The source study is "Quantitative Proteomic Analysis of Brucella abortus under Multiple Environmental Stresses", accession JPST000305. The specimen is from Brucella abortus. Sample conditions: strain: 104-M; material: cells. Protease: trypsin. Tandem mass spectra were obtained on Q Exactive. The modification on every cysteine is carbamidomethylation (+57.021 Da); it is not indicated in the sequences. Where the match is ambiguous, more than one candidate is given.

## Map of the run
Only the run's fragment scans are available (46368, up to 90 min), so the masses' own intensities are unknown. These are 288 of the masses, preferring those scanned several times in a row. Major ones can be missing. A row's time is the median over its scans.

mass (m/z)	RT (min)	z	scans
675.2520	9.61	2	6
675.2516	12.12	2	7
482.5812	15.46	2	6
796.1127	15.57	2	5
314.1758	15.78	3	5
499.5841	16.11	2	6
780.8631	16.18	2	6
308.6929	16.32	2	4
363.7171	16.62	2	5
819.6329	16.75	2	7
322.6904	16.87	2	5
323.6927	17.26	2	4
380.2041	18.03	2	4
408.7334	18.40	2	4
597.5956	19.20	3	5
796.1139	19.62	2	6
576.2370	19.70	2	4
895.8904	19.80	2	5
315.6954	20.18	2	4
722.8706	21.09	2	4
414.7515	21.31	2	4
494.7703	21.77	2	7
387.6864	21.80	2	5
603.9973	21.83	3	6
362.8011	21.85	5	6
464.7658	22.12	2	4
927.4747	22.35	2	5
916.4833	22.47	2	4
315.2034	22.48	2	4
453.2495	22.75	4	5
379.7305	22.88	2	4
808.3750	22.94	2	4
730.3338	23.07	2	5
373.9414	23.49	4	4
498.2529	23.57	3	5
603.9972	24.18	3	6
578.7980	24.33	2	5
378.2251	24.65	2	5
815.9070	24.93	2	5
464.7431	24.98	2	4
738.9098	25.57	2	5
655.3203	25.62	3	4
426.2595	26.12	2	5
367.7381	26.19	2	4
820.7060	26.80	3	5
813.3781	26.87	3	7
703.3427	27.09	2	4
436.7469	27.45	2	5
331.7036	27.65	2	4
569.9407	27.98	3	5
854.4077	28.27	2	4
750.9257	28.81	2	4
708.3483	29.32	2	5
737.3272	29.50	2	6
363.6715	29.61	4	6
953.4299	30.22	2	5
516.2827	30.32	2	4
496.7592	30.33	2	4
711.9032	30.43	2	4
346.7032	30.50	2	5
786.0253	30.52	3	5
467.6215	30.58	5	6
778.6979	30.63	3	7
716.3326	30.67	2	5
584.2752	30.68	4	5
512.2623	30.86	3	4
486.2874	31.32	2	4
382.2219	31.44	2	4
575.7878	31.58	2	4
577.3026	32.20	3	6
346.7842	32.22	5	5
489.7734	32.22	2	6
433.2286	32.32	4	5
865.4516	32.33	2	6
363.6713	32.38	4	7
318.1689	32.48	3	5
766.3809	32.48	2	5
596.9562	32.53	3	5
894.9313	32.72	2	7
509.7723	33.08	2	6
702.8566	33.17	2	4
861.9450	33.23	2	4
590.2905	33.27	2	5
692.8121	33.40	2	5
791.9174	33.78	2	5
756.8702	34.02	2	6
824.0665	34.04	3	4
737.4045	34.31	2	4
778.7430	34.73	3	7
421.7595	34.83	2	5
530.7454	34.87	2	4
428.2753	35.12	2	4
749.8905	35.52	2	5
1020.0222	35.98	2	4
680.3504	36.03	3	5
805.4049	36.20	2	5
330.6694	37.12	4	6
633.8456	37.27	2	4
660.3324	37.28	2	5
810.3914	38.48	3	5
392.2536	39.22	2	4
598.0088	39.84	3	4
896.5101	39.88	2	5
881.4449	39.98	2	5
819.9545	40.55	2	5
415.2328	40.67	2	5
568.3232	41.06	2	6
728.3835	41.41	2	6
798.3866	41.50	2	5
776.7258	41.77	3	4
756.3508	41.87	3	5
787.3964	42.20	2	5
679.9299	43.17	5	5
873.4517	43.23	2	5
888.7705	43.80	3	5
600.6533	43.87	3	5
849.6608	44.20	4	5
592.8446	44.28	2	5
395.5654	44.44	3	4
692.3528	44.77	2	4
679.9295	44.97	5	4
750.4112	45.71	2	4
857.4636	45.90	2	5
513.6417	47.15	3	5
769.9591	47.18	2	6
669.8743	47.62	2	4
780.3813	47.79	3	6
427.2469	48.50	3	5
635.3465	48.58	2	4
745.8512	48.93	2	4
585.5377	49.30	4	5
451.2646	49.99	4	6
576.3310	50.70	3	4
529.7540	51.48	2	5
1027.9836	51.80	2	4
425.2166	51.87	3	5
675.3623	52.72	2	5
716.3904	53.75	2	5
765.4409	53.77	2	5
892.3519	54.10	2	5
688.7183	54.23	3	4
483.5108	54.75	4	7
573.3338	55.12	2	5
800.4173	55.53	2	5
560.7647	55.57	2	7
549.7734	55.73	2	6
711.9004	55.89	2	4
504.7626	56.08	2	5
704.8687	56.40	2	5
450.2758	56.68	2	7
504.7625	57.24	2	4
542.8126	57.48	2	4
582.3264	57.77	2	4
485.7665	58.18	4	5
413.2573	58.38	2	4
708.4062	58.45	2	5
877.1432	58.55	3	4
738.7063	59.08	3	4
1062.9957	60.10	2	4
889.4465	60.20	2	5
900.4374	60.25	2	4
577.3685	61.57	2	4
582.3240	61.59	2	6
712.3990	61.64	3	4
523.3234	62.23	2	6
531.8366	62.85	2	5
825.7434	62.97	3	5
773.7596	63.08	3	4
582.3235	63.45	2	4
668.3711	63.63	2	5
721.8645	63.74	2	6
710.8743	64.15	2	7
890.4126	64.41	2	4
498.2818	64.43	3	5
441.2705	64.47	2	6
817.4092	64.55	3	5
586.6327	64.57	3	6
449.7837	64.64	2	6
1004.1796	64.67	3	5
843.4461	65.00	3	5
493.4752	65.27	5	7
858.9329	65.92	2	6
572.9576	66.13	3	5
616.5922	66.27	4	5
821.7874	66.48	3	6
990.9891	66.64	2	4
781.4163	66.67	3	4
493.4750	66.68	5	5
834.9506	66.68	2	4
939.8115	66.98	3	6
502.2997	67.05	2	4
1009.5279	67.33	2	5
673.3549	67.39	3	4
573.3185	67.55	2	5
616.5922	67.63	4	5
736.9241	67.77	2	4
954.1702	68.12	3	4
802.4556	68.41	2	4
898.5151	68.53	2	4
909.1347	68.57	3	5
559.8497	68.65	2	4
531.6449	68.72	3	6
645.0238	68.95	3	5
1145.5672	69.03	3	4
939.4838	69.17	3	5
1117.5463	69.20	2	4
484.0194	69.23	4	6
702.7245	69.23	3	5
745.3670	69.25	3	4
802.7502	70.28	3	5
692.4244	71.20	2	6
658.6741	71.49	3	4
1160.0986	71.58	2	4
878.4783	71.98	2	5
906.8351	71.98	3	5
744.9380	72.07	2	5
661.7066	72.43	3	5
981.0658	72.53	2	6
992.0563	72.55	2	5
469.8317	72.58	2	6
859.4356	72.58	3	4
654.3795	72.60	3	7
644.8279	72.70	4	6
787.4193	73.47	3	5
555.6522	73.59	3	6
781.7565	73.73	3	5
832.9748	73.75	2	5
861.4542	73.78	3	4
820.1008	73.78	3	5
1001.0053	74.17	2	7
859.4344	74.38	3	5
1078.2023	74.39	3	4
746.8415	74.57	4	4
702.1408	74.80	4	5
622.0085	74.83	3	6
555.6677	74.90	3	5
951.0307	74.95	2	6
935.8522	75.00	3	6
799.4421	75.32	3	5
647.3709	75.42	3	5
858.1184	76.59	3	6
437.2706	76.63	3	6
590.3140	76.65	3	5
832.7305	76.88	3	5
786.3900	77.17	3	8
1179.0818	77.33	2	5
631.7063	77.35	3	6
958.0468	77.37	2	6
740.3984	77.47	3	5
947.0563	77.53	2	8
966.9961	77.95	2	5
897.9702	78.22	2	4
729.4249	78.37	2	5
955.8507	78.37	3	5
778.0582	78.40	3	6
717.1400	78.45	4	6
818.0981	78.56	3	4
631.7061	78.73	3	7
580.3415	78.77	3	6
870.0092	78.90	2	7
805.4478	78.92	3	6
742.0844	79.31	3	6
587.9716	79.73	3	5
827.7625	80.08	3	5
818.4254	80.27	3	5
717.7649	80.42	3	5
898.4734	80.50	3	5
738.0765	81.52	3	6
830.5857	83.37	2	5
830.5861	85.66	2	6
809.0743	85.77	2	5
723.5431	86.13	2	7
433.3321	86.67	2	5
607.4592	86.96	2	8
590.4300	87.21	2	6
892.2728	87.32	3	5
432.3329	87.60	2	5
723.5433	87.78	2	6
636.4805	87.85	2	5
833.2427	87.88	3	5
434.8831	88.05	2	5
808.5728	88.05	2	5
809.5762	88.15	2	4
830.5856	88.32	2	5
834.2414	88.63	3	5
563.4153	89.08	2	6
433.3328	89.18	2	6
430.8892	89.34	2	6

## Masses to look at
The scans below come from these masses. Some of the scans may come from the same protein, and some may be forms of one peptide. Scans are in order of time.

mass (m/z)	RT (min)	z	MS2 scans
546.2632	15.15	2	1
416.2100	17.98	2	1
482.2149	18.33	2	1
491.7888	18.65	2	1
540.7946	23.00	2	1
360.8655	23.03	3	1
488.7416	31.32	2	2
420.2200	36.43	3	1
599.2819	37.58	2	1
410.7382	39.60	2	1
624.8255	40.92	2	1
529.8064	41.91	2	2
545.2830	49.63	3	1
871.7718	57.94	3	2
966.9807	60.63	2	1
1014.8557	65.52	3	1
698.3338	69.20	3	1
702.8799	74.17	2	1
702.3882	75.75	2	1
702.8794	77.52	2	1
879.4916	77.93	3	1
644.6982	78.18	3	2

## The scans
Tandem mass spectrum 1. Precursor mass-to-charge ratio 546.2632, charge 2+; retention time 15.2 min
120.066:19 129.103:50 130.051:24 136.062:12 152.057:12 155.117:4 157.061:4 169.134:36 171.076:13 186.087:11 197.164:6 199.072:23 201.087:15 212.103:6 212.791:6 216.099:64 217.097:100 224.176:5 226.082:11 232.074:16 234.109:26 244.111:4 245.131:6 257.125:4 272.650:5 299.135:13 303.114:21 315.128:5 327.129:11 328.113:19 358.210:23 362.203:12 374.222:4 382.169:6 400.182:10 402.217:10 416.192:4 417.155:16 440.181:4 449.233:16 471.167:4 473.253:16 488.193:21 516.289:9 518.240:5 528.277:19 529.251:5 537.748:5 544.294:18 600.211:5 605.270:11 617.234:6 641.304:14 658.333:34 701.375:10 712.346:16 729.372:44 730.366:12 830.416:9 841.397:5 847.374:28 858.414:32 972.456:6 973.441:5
Annotation: y1 +T = 120.066 | y2 +N = 234.109 | b3 +KIC = 402.217 | b4 +A = 473.253 | b5 +A = 544.294 | b5²⁺ = 272.650 | b6 +N = 658.333 | b7 +A = 729.372 | b8 +E = 858.414 | b9 +N = 972.456 | y2-H2O = 216.099 | b2-H2O = 224.176 | b6-NH3 = 641.304 | b7-NH3 = 712.346 | b8-NH3 = 841.397 | a3 = 374.222 | a7 = 701.375 | a8 = 830.416 | p-NH3²⁺ = 537.748 | internal-AAN = 257.125 | internal-CAA = 303.114 | internal-NAE = 315.128 | internal-CAAN = 417.155
Likeliest peptide: KICAANAENT
Estimated confidence: high, 99%
Protein: histidinol-phosphate transaminase (BruAb1_0653, Q57EA6)

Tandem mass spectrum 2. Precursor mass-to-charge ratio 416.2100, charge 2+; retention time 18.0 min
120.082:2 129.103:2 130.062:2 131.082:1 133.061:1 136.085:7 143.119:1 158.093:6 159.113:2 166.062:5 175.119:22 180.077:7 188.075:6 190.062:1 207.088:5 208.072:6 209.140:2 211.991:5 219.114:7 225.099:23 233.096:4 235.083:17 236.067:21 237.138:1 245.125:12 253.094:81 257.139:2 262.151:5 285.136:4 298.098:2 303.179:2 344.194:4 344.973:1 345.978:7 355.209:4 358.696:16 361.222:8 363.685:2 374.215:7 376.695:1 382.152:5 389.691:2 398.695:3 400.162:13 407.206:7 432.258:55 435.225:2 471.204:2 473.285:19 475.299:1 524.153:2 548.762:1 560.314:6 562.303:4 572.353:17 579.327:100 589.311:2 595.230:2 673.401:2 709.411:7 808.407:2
Annotation: y1 +R = 175.119 | y2 +S = 262.151 | y3 +V = 361.222 | y4 +A = 432.258 | y5 +F = 579.327 | y6²⁺ +H = 358.696 | b2 +DH = 253.094 | b3 +F = 400.162 | b4 +A = 471.204 | y1-NH3 = 158.093 | y2-NH3 = 245.125 | y3-NH3 = 344.194 | y5-NH3 = 562.303 | b2-H2O = 235.083 | b3-H2O = 382.152 | a2 = 225.099 | p-H2O²⁺ = 407.206 | internal-FA = 219.114 | internal-HF-CO = 257.139 | internal-HF = 285.136 | F immonium = 120.082
Likeliest peptide: DHFAVSR
Estimated confidence: high, 99%
Protein: histidinol-phosphate transaminase (BruAb1_0653, Q57EA6)

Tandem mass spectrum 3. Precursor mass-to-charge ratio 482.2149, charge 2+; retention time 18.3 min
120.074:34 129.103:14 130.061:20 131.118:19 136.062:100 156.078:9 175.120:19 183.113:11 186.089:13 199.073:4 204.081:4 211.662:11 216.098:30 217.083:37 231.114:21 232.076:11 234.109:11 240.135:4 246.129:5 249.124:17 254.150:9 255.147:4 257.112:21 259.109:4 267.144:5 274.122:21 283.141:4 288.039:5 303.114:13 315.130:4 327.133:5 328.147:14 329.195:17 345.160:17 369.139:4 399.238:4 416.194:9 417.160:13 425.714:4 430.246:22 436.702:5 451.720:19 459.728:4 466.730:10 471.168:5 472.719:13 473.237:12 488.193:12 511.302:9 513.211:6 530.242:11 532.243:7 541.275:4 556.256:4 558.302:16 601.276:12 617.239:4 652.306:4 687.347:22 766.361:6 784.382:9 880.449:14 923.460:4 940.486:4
Against scan 1, the neutral mass is about 128.10 Da lighter. Recurring here: that scan's y2. Moved by the same mass: that scan's b3 to 274.122 (b2 here), b4 to 345.160 (b3 here), b5 to 416.194 (b4 here), b6 to 530.242 (b5 here), b7 to 601.276 (b6 here).
Annotation: y2 +NT = 234.109 | b2 +IC = 274.122 | b3 +A = 345.160 | b4 +A = 416.194 | b5 +N = 530.242 | b6 +A = 601.276 | y2-H2O = 216.098 | y2-NH3 = 217.083 | y4-NH3 = 417.160 | b5-NH3 = 513.211 | a2 = 246.129 | internal-CAA = 303.114 | internal-NAE = 315.130
Likeliest peptide: ICAANAENT
Estimated confidence: high, 99%
Protein: histidinol-phosphate transaminase (BruAb1_0653, Q57EA6)

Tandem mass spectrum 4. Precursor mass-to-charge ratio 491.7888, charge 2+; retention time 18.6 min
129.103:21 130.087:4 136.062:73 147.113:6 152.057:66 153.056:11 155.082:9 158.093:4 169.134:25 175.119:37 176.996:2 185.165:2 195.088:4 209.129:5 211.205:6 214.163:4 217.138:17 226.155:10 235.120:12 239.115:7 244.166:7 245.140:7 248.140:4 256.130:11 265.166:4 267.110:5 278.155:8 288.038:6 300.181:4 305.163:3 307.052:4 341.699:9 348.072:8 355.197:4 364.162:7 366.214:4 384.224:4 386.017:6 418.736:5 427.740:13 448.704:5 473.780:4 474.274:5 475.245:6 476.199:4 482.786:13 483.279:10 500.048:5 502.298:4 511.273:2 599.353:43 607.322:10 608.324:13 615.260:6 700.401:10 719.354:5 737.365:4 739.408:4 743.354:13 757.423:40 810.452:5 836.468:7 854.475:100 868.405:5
Annotation: y1 +R = 175.119 | y4 +VLD = 502.298 | y5 +P = 599.353 | y5²⁺ = 300.181 | y6 +T = 700.401 | y7 +G = 757.423 | y8 +P = 854.475 | y8²⁺ = 427.740 | b2 +KP = 226.155 | b4 +GT = 384.224 | y1-NH3 = 158.093 | y6-H2O²⁺ = 341.699 | y7-H2O = 739.408 | y8-H2O = 836.468 | y8-H2O²⁺ = 418.736 | b2-NH3 = 209.129 | b3-H2O = 265.166 | b4-H2O = 366.214 | p-H2O²⁺ = 482.786 | p-NH3²⁺ = 483.279 | internal-PG = 155.082 | internal-PGT = 256.130 | internal-GTPV = 355.197
Likeliest peptide: KPGTPVLDR
Estimated confidence: high, 99%
Protein: histidinol-phosphate transaminase (BruAb1_0653, Q57EA6)

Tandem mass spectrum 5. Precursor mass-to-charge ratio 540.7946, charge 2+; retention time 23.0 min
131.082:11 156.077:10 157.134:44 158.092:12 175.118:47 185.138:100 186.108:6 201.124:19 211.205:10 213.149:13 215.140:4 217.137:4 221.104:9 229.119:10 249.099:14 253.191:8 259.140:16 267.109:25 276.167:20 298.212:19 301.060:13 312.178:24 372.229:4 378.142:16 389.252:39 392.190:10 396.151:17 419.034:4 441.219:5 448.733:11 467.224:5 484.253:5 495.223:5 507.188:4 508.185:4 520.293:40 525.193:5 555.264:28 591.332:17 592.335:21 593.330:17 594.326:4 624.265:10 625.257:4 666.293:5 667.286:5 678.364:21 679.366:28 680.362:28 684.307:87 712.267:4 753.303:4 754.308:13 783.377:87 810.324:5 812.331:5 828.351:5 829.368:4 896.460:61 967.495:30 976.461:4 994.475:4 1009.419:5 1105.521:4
Annotation: y1 +R = 175.118 | y2 +H = 312.178 | y3 +E = 441.219 | y4 +N = 555.264 | y5 +E = 684.307 | y6 +V = 783.377 | y6²⁺ = 392.190 | y7 +L = 896.460 | y7²⁺ = 448.733 | y8 +A = 967.495 | y8²⁺ = 484.253 | b3 +IAL = 298.212 | y1-NH3 = 158.092 | y5-H2O = 666.293 | y5-NH3 = 667.286 | a2 = 157.134 | internal-EH-H2O = 249.099 | internal-EH = 267.109
Likeliest peptide: IALVENEHR
Estimated confidence: high, 99%
Protein: Aminotransferase (BruAb1_1276, Q57CM1)
Likely interfering peptide: VEEHEEGQSAMLTR, 3+, precursor 539.25. Ions: b2 = 229.119 | y2 = 276.167 | y3 = 389.252 | b4 = 495.223 | y4 = 520.293 | y5 = 591.332 | b5 = 624.265 | y6 = 678.364 | b6 = 753.303 | b7 = 810.324

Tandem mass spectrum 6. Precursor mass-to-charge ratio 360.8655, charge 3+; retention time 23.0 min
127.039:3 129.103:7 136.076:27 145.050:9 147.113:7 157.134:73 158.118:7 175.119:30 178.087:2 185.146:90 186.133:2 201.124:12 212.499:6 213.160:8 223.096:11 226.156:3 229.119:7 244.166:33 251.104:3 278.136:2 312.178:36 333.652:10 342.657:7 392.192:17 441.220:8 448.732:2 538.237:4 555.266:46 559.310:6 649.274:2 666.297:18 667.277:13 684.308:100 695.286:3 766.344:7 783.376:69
Same neutral mass as scan 5, in a different charge state and at about the same time. Recurring here: scan 5's y1, y2, y3, y4, y5, y6, y6²⁺ and y7²⁺.
Annotation: y1 +R = 175.119 | y2 +H = 312.178 | y3 +E = 441.220 | y4 +N = 555.266 | y4²⁺ = 278.136 | y5 +E = 684.308 | y5²⁺ = 342.657 | y6 +V = 783.376 | y6²⁺ = 392.192 | y7²⁺ +L = 448.732 | y4-NH3 = 538.237 | y5-H2O = 666.297 | y5-NH3 = 667.277 | y5-H2O²⁺ = 333.652 | y6-NH3 = 766.344 | a2 = 157.134 | internal-VE-CO = 201.124 | internal-LV = 213.160 | internal-VE = 229.119
Likeliest peptide: IALVENEHR
Estimated confidence: high, 99%
Protein: Aminotransferase (BruAb1_1276, Q57CM1)

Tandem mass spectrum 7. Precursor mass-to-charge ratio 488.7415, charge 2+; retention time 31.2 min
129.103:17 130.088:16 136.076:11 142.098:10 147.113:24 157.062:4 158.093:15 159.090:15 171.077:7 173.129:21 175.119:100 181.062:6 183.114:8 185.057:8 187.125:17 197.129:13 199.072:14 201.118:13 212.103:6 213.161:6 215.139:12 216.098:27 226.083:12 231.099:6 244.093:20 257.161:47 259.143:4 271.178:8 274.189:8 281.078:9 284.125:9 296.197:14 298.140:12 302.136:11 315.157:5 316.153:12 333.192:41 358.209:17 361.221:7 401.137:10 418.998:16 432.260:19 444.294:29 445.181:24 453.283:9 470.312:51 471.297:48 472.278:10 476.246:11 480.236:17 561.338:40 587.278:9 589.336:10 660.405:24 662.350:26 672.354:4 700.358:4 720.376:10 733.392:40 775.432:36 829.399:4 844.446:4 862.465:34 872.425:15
Annotation: y1 +K = 147.113 | y2 +W = 333.192 | y3 +V = 432.260 | y5 +TE = 662.350 | y6 +A = 733.392 | b2 +NE = 244.093 | y1-H2O = 129.103 | y1-NH3 = 130.088 | b2-H2O = 226.083 | a2 = 216.098 | internal-EAT-H2O = 284.125 | internal-EAT = 302.136 | W immonium = 159.090
Likeliest peptide: NEATEVWK
Estimated confidence: high, 98%
Protein: histidinol-phosphate transaminase (BruAb1_0653, Q57EA6)

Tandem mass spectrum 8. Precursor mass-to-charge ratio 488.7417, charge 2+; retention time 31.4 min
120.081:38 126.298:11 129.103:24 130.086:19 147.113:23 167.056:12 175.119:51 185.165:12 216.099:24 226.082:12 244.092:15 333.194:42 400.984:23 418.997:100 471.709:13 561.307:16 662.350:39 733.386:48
Same precursor as scan 7 and at about the same time. Recurring here: that scan's b2, y1, y2, y5 and y6.
Annotation: y1 +K = 147.113 | y2 +W = 333.194 | y4 +EV = 561.307 | y5 +T = 662.350 | y6 +A = 733.386 | b2 +NE = 244.092 | y1-H2O = 129.103 | y1-NH3 = 130.086 | b2-H2O = 226.082 | a2 = 216.099
Likeliest peptide: NEATEVWK
Estimated confidence: high, 99%
Protein: histidinol-phosphate transaminase (BruAb1_0653, Q57EA6)

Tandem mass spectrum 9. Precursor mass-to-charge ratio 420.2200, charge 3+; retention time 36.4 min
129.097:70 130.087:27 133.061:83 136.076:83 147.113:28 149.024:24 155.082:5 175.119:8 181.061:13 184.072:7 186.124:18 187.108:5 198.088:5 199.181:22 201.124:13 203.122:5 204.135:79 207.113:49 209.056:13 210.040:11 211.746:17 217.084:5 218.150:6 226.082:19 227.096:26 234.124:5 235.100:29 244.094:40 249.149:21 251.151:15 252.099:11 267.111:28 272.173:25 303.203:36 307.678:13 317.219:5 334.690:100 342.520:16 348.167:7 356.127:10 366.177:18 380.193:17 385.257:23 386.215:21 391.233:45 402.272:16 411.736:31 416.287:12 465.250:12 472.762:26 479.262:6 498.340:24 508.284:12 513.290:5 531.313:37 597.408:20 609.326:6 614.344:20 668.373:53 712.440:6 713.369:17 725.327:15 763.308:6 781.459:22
Annotation: y1 +K = 147.113 | y2 +G = 204.135 | y3 +V = 303.203 | y4 +V = 402.272 | y5 +E = 531.313 | y6 +H = 668.373 | y6²⁺ = 334.690 | y7 +L = 781.459 | y7²⁺ = 391.233 | y8²⁺ +Y = 472.762 | y9²⁺ +A = 508.284 | b2 +DQ = 244.094 | y1-NH3 = 130.087 | y2-H2O = 186.124 | y2-NH3 = 187.108 | b2-H2O = 226.082 | internal-LH = 251.151 | internal-HE = 267.111 | internal-HEV-H2O = 348.167 | internal-HEV = 366.177 | internal-LHE = 380.193 | internal-HEVV = 465.250 | internal-LHEV = 479.262 | Y immonium = 136.076
Likeliest peptide: DQAYLHEVVGK
Estimated confidence: high, 99%
Protein: histidinol-phosphate transaminase (BruAb1_0653, Q57EA6)

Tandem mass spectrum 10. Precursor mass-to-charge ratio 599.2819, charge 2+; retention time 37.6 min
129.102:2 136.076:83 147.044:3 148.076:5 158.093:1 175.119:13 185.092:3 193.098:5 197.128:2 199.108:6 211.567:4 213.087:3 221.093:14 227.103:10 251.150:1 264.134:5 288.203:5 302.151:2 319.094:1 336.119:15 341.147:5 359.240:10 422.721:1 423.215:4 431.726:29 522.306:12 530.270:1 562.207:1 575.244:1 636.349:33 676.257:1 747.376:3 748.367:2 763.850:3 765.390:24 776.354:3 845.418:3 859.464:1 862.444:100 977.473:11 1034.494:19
Annotation: y1 +R = 175.119 | y2 +L = 288.203 | y3 +A = 359.240 | y4 +Y = 522.306 | y5 +N = 636.349 | y6 +E = 765.390 | y7 +P = 862.444 | y7²⁺ = 431.726 | y8 +D = 977.473 | y9 +G = 1034.494 | b2 +YG = 221.093 | b3 +D = 336.119 | b6 +PEN = 676.257 | y1-NH3 = 158.093 | y6-H2O = 747.376 | y6-NH3 = 748.367 | y7-NH3 = 845.418 | y7-H2O²⁺ = 422.721 | y7-NH3²⁺ = 423.215 | a2 = 193.098 | internal-DP-CO = 185.092 | internal-PE-CO = 199.108 | internal-DP = 213.087 | internal-PE = 227.103 | internal-PEN = 341.147 | internal-PENYA = 575.244 | Y immonium = 136.076
Likeliest peptide: YGDPENYALR
Estimated confidence: high, 99%
Protein: histidinol-phosphate transaminase (BruAb1_0653, Q57EA6)

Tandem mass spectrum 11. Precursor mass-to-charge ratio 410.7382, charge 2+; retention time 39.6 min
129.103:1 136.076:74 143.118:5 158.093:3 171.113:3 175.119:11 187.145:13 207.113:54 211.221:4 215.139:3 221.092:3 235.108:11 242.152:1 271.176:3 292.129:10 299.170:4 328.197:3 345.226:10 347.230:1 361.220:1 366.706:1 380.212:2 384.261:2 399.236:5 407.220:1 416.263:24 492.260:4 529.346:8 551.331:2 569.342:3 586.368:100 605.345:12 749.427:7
Annotation: y1 +R = 175.119 | y3 +GI = 345.226 | y4 +A = 416.263 | y5 +L = 529.346 | y6 +G = 586.368 | y7 +Y = 749.427 | b2 +AY = 235.108 | b3 +G = 292.129 | y1-NH3 = 158.093 | y2-NH3 = 271.176 | y3-NH3 = 328.197 | y4-NH3 = 399.236 | y6-NH3 = 569.342 | y7-NH3²⁺ = 366.706 | a2 = 207.113 | internal-GL-CO = 143.118 | internal-GL = 171.113 | internal-YG = 221.092 | internal-GLA = 242.152 | internal-GLAG = 299.170 | Y immonium = 136.076
Likeliest peptide: AYGLAGIR
Estimated confidence: high, 99%
Protein: histidinol-phosphate transaminase (BruAb1_0653, Q57EA6)

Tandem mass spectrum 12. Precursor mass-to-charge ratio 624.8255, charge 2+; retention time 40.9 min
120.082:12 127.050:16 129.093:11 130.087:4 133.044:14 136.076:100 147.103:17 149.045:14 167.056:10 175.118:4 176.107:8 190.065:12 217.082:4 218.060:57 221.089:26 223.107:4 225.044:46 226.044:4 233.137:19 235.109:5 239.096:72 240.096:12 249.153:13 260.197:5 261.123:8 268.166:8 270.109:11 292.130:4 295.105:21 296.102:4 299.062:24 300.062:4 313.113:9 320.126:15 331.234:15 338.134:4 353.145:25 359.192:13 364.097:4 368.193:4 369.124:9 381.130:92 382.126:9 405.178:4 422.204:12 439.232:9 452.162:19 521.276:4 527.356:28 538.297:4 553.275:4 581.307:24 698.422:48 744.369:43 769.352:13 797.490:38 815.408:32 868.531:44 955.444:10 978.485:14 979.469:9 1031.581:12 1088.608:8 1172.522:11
Annotation: y2 +IK = 260.197 | y3 +A = 331.234 | y5 +PV = 527.356 | y7 +GN = 698.422 | y8 +V = 797.490 | y9 +A = 868.531 | y10 +Y = 1031.581 | y11 +G = 1088.608 | b2 +CG = 218.060 | b4 +YA = 452.162 | y1-NH3 = 130.087 | a1 = 133.044 | a2 = 190.065 | internal-PVA = 268.166 | internal-GYA = 292.130 | internal-VGNP = 368.193 | Y immonium = 136.076
Likeliest peptide: CGYAVGNPVAIK
Estimated confidence: high, 99%
Protein: histidinol-phosphate transaminase (BruAb1_0653, Q57EA6)
Likely interfering peptide: SSYLFTSESVSEGHPDK, 3+, precursor 623.96. Ions: b3 = 338.134 | y3 = 359.192 | y5 = 553.275 | y7 = 769.352 | y9 = 955.444

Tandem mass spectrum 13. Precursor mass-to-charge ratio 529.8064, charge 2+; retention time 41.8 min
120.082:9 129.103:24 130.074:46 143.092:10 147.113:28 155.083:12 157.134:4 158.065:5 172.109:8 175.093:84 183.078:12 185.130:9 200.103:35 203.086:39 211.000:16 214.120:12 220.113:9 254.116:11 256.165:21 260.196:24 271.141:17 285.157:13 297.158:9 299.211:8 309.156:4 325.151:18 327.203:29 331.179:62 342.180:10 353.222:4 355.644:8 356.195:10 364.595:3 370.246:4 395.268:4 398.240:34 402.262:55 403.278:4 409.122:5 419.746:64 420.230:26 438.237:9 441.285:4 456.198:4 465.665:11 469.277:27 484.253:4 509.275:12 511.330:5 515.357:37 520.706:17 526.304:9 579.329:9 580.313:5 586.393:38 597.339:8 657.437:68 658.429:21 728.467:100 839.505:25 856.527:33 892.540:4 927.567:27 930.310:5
Annotation: y1 +K = 147.113 | y2 +L = 260.196 | y5 +IAA = 515.357 | y6 +A = 586.393 | y7 +A = 657.437 | y8 +A = 728.467 | y9 +Q = 856.527 | y10 +A = 927.567 | b2 +MA = 203.086 | y1-H2O = 129.103 | y9-NH3 = 839.505 | a2 = 175.093 | internal-AAA = 214.120 | internal-AAI = 256.165 | internal-AQA = 271.141 | internal-AAAI = 327.203 | internal-AQAA = 342.180
Likeliest peptide: MAQAAAIAALK
Estimated confidence: high, 99%
Protein: histidinol-phosphate transaminase (BruAb1_0653, Q57EA6)

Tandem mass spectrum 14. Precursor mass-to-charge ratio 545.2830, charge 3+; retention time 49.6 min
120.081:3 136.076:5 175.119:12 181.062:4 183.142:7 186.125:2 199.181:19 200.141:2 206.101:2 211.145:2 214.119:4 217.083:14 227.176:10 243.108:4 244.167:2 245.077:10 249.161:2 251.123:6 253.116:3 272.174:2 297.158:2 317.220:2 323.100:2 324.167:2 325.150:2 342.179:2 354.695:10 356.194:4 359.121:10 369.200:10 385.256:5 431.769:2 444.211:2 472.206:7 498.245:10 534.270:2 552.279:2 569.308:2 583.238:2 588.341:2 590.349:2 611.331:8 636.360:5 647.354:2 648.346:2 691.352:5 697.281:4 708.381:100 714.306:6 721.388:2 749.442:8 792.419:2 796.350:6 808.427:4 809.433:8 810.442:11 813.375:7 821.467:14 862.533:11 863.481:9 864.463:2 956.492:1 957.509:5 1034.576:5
Annotation: y1 +R = 175.119 | y3 +GH = 369.200 | y4 +E = 498.245 | y5 +L = 611.331 | y6 +P = 708.381 | y6²⁺ = 354.695 | y7 +I = 821.467 | y9 +NV = 1034.576 | b2 +DE = 245.077 | b3 +N = 359.121 | b4 +L = 472.206 | b6 +QN = 714.306 | b7 +V = 813.375 | y5-H2O²⁺ = 297.158 | y6-NH3 = 691.352 | b5-NH3 = 583.238 | b6-NH3 = 697.281 | b7-NH3 = 796.350 | a2 = 217.083 | a4 = 444.211 | internal-NV-CO = 186.125 | internal-IP = 211.145 | internal-NV = 214.119 | internal-QN = 243.108 | internal-QNV = 342.179 | internal-NLQ = 356.194 | internal-PLEGH = 534.270
Likeliest peptide: DENLQNVIPLEGHR
Estimated confidence: high, 99%
Protein: Aminotransferase (BruAb1_1276, Q57CM1)

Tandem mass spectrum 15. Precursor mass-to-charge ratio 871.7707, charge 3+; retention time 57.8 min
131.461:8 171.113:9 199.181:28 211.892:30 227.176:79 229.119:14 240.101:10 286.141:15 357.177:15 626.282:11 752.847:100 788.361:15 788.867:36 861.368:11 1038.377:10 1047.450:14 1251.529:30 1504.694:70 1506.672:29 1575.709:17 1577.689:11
Annotation: y7 = 861.368 | y9 +GE = 1047.450 | y11 +GF = 1251.529 | y11²⁺ = 626.282 | y14 +PGV = 1504.694 | y14²⁺ = 752.847 | y15 +A = 1575.709 | y15²⁺ = 788.361 | b2 +LL = 227.176 | a2 = 199.181 | internal-VA = 171.113 | internal-VE = 229.119 | internal-ADV = 286.141 | internal-VEQ = 357.177
Likeliest peptide: LLVEQADVAVAPGVGFGEHGDDYVR
Estimated confidence: fairly high, 90%
Protein: Aminotransferase (BruAb1_1276, Q57CM1)

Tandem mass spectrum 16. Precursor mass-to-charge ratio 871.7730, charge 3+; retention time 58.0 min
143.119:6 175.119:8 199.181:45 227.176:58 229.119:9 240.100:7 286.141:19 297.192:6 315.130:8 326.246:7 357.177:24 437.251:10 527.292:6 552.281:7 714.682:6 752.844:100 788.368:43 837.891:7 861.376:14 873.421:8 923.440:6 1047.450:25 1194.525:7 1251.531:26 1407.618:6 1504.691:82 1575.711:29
The same precursor as scan 15 and at about the same time. Shared peaks include scan 15's b2, y7, y9, y11, y14, y14²⁺, y15 and y15²⁺.
Annotation: y1 +R = 175.119 | y3 +YV = 437.251 | y4 +D = 552.281 | y7 +HGD = 861.376 | y9 +GE = 1047.450 | y10 +F = 1194.525 | y11 +G = 1251.531 | y13 +GV = 1407.618 | y14 +P = 1504.691 | y14²⁺ = 752.844 | y15 +A = 1575.711 | y15²⁺ = 788.368 | y16²⁺ +V = 837.891 | y17²⁺ +A = 873.421 | b2 +LL = 227.176 | b3 +V = 326.246 | a2 = 199.181 | internal-VE = 229.119 | internal-ADV = 286.141 | internal-QAD = 315.130 | internal-VEQ = 357.177
Likeliest peptide: LLVEQADVAVAPGVGFGEHGDDYVR
Estimated confidence: high, 99%
Protein: Aminotransferase (BruAb1_1276, Q57CM1)

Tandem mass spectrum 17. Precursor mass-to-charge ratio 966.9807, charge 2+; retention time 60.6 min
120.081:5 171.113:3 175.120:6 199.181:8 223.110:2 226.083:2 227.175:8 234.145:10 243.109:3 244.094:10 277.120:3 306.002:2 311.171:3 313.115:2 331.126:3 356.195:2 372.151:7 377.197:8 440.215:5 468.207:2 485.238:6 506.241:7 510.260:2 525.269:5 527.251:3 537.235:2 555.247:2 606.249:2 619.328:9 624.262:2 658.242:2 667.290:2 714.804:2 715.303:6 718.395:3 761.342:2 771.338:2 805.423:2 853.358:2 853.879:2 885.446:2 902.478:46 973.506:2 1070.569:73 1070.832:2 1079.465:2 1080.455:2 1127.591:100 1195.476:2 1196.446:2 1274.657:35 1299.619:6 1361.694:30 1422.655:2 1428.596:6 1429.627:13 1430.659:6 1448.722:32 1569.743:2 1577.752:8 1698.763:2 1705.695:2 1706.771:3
Annotation: y1 +R = 175.120 | y3 +AM = 377.197 | y4 +E = 506.241 | y5 +I = 619.328 | y6 +V = 718.395 | y7 +S = 805.423 | y8 +P = 902.478 | y9 +A = 973.506 | y10 +P = 1070.569 | y11 +G = 1127.591 | y12 +F = 1274.657 | y13 +S = 1361.694 | y14 +S = 1448.722 | y15 +E = 1577.752 | b2 +IG = 171.113 | b4 +AN = 356.195 | b5 +E = 485.238 | y8-NH3 = 885.446 | b5-NH3 = 468.207 | b6-NH3 = 555.247 | internal-NE-H2O = 226.083 | internal-GAN = 243.109 | internal-NE = 244.094 | internal-NES-H2O = 313.115 | internal-NES = 331.126 | internal-GANE = 372.151 | F immonium = 120.081
Likeliest peptide: IGANESSFGPAPSVIEAMR
Estimated confidence: high, 99%
Protein: histidinol-phosphate transaminase (BruAb1_0653, Q57EA6)

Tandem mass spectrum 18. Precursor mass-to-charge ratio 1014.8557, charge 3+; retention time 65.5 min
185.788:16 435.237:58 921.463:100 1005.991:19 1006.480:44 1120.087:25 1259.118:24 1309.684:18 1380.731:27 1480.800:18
Annotation: y3 +PYR = 435.237 | y12 = 1309.684 | y13 +A = 1380.731 | y20²⁺ = 1120.087 | b19²⁺ = 1005.991
Likeliest peptide: VINSLGGYPTFNYHVAGYGGQLVTVPYR
Estimated confidence: low, 60%
Next best: anything else (low, 40%)
Protein: histidinol-phosphate transaminase (BruAb1_0653, Q57EA6), if the peptide is right

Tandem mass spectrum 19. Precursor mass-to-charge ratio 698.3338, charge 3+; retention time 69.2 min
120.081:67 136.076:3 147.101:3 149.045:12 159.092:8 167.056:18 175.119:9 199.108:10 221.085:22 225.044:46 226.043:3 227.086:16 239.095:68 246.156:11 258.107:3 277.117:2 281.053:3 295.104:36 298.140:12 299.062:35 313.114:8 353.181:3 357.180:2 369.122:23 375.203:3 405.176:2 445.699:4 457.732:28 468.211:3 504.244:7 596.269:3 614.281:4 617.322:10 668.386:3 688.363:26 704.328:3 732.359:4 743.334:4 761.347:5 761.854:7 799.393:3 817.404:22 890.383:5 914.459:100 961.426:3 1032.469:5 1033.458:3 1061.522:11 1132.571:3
Annotation: y1 +R = 175.119 | y2 +A = 246.156 | y3 +E = 375.203 | y4 +E = 504.244 | y5 +L = 617.322 | y6 +A = 688.363 | y7 +E = 817.404 | y8 +P = 914.459 | y8²⁺ = 457.732 | y9 +F = 1061.522 | y10 +A = 1132.571 | b2 +EQ = 258.107 | b5 +LDQ = 614.281 | b6 +F = 761.347 | b7 +E = 890.383 | b8 +A = 961.426 | b9 +A = 1032.469 | y7-H2O = 799.393 | b3-H2O = 353.181 | b4-H2O = 468.211 | b5-H2O = 596.269 | b6-H2O = 743.334 | internal-FE = 277.117 | internal-PEA = 298.140 | internal-QLD = 357.180 | internal-QFE = 405.176 | F immonium = 120.081
Likeliest peptide: EQLDQFEAAFPEALEEAR
Estimated confidence: high, 99%
Protein: histidinol-phosphate transaminase (BruAb1_0653, Q57EA6)

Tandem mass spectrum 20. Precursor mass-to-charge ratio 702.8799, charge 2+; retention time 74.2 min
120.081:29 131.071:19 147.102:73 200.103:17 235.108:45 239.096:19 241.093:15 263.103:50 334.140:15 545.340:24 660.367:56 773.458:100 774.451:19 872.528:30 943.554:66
Annotation: y5 = 545.340 | y6 +N[Deamidated] = 660.367 | y7 +L = 773.458 | y8 +V = 872.528 | y9 +A = 943.554 | b2 +DF = 263.103 | b3 +A = 334.140 | a2 = 235.108 | internal-AQ = 200.103 | F immonium = 120.081
Likeliest peptide: DFAQAVLN[Deamidated]GLISR
Estimated confidence: high, 99%
Protein: histidinol-phosphate transaminase (BruAb1_0653, Q57EA6)

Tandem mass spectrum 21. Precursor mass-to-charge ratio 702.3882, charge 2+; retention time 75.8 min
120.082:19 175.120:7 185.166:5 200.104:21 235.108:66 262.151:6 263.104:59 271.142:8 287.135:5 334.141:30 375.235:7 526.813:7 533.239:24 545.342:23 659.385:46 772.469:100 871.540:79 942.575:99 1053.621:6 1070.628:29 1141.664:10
Against scan 20, this peptide measures about 0.98 Da lighter. Shared peaks include that scan's b2, b3 and y5. Shifted by that mass: that scan's y6 to 659.385, y7 to 772.469, y8 to 871.540, y9 to 942.575.
Annotation: y1 +R = 175.120 | y2 +S = 262.151 | y3 +I = 375.235 | y5 +GL = 545.342 | y6 +N = 659.385 | y7 +L = 772.469 | y8 +V = 871.540 | y9 +A = 942.575 | y10 +Q = 1070.628 | y11 +A = 1141.664 | b2 +DF = 263.104 | b3 +A = 334.141 | b5 +QA = 533.239 | y10-NH3 = 1053.621 | y10-H2O²⁺ = 526.813 | a2 = 235.108 | internal-AQ = 200.104 | internal-AQA = 271.142 | F immonium = 120.082
Likeliest peptide: DFAQAVLNGLISR
Estimated confidence: high, 99%
Protein: histidinol-phosphate transaminase (BruAb1_0653, Q57EA6)

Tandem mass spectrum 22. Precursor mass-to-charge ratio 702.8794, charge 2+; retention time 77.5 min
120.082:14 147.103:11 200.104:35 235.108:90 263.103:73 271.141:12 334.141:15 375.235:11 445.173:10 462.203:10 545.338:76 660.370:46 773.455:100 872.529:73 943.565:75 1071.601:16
Same precursor as scan 20, but 3 min later. Shared peaks include scan 20's b2, b3, y5, y6, y7, y8 and y9.
Annotation: y3 +ISR = 375.235 | y5 +GL = 545.338 | y6 +N[Deamidated] = 660.370 | y7 +L = 773.455 | y8 +V = 872.529 | y9 +A = 943.565 | y10 +Q = 1071.601 | b2 +DF = 263.103 | b3 +A = 334.141 | b4 +Q = 462.203 | b4-NH3 = 445.173 | a2 = 235.108 | internal-AQ = 200.104 | internal-AQA = 271.141 | F immonium = 120.082
Likeliest peptide: DFAQAVLN[Deamidated]GLISR
Estimated confidence: high, 99%
Protein: histidinol-phosphate transaminase (BruAb1_0653, Q57EA6)

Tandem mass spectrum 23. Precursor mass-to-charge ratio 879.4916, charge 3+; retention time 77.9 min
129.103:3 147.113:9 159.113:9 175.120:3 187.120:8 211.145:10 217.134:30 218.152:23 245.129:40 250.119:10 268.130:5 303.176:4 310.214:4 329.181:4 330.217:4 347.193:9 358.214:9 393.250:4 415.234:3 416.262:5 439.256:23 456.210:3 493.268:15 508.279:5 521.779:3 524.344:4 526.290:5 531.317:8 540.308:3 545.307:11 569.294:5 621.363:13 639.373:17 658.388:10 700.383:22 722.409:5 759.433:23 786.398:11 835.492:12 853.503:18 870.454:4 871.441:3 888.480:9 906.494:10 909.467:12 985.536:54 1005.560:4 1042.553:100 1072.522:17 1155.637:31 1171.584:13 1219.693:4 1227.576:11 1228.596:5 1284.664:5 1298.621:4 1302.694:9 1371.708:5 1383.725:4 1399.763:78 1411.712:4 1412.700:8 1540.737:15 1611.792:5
Annotation: y1 +R = 175.120 | y2 +Q = 303.176 | y3 +L = 416.262 | y4 +E = 545.307 | y5 +L = 658.388 | y6 +T = 759.433 | y7 +E = 888.480 | y8 +P = 985.536 | y8²⁺ = 493.268 | y9 +G = 1042.553 | y9²⁺ = 521.779 | y10 +I = 1155.637 | y11 +F = 1302.694 | y12 +P = 1399.763 | y12²⁺ = 700.383 | b5 = 524.344 | b8 +ESL = 853.503 | y7-NH3 = 871.441 | b7-H2O = 722.409 | b8-H2O = 835.492 | b12-H2O = 1219.693 | internal-PL = 211.145 | internal-PF-CO = 217.134 | internal-PF = 245.129 | internal-PLV = 310.214 | internal-PFI = 358.214 | internal-PFIG = 415.234 | internal-PLVE = 439.256 | internal-PLVES = 526.290 | internal-PLVESL = 639.373
Likeliest peptide: LTPLVESLPSTVPFIGPETLELQR
Estimated confidence: high, 99%
Protein: histidinol-phosphate transaminase (BruAb1_0653, Q57EA6)

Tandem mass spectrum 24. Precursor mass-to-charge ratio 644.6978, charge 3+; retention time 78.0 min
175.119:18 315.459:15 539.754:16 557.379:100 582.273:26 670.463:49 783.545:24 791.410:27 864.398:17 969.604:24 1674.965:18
Annotation: y1 +R = 175.119 | y5 = 557.379 | y6 +L = 670.463 | y7 +L = 783.545 | y9 +DA = 969.604 | b5 = 582.273 | b9 = 864.398 | b11²⁺ +VD = 539.754
Likeliest peptide: AEHIMPGAGVDALLGLIVR
Estimated confidence: fairly high, 90%
Protein: histidinol-phosphate transaminase (BruAb1_0653, Q57EA6)

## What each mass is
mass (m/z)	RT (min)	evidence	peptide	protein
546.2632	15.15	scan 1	KICAANAENT	histidinol-phosphate transaminase (Q57EA6)
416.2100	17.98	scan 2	DHFAVSR	histidinol-phosphate transaminase (Q57EA6)
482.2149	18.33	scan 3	ICAANAENT	histidinol-phosphate transaminase (Q57EA6)
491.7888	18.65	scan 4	KPGTPVLDR	histidinol-phosphate transaminase (Q57EA6)
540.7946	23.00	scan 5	IALVENEHR	Aminotransferase (Q57CM1)
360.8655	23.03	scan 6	IALVENEHR	Aminotransferase (Q57CM1)
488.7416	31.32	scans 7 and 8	NEATEVWK	histidinol-phosphate transaminase (Q57EA6)
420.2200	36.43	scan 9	DQAYLHEVVGK	histidinol-phosphate transaminase (Q57EA6)
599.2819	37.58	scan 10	YGDPENYALR	histidinol-phosphate transaminase (Q57EA6)
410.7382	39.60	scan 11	AYGLAGIR	histidinol-phosphate transaminase (Q57EA6)
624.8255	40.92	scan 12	CGYAVGNPVAIK	histidinol-phosphate transaminase (Q57EA6)
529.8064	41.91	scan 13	MAQAAAIAALK	histidinol-phosphate transaminase (Q57EA6)
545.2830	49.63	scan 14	DENLQNVIPLEGHR	Aminotransferase (Q57CM1)
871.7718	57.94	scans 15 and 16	LLVEQADVAVAPGVGFGEHGDDYVR	Aminotransferase (Q57CM1)
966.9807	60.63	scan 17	IGANESSFGPAPSVIEAMR	histidinol-phosphate transaminase (Q57EA6)
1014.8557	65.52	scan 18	VINSLGGYPTFNYHVAGYGGQLVTVPYR (uncertain)	histidinol-phosphate transaminase (Q57EA6), if the peptide is right
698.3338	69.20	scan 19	EQLDQFEAAFPEALEEAR	histidinol-phosphate transaminase (Q57EA6)
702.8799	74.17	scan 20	DFAQAVLN[Deamidated]GLISR	histidinol-phosphate transaminase (Q57EA6)
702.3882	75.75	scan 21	DFAQAVLNGLISR	histidinol-phosphate transaminase (Q57EA6)
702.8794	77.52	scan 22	DFAQAVLN[Deamidated]GLISR	histidinol-phosphate transaminase (Q57EA6)
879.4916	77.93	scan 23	LTPLVESLPSTVPFIGPETLELQR	histidinol-phosphate transaminase (Q57EA6)
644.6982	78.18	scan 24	AEHIMPGAGVDALLGLIVR	histidinol-phosphate transaminase (Q57EA6)

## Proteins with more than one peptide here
- Scans 1, 2, 3, 4, 7, 8, 9, 10, 11, 12, 13, 17, 19, 20, 21, 22, 23 and 24: 15 peptides of histidinol-phosphate transaminase (BruAb1_0653, Q57EA6). These scans cover residues 6-29, 37-73, 84-102, 224-243, 250-278, 314-326, 332-340 and 350-377 of its 377 residues. Scan 18 may belong here too.
- Scans 5, 6, 14, 15 and 16: 3 peptides of Aminotransferase (BruAb1_1276, Q57CM1). These scans cover residues 344-377 and 393-406 of its 406 residues.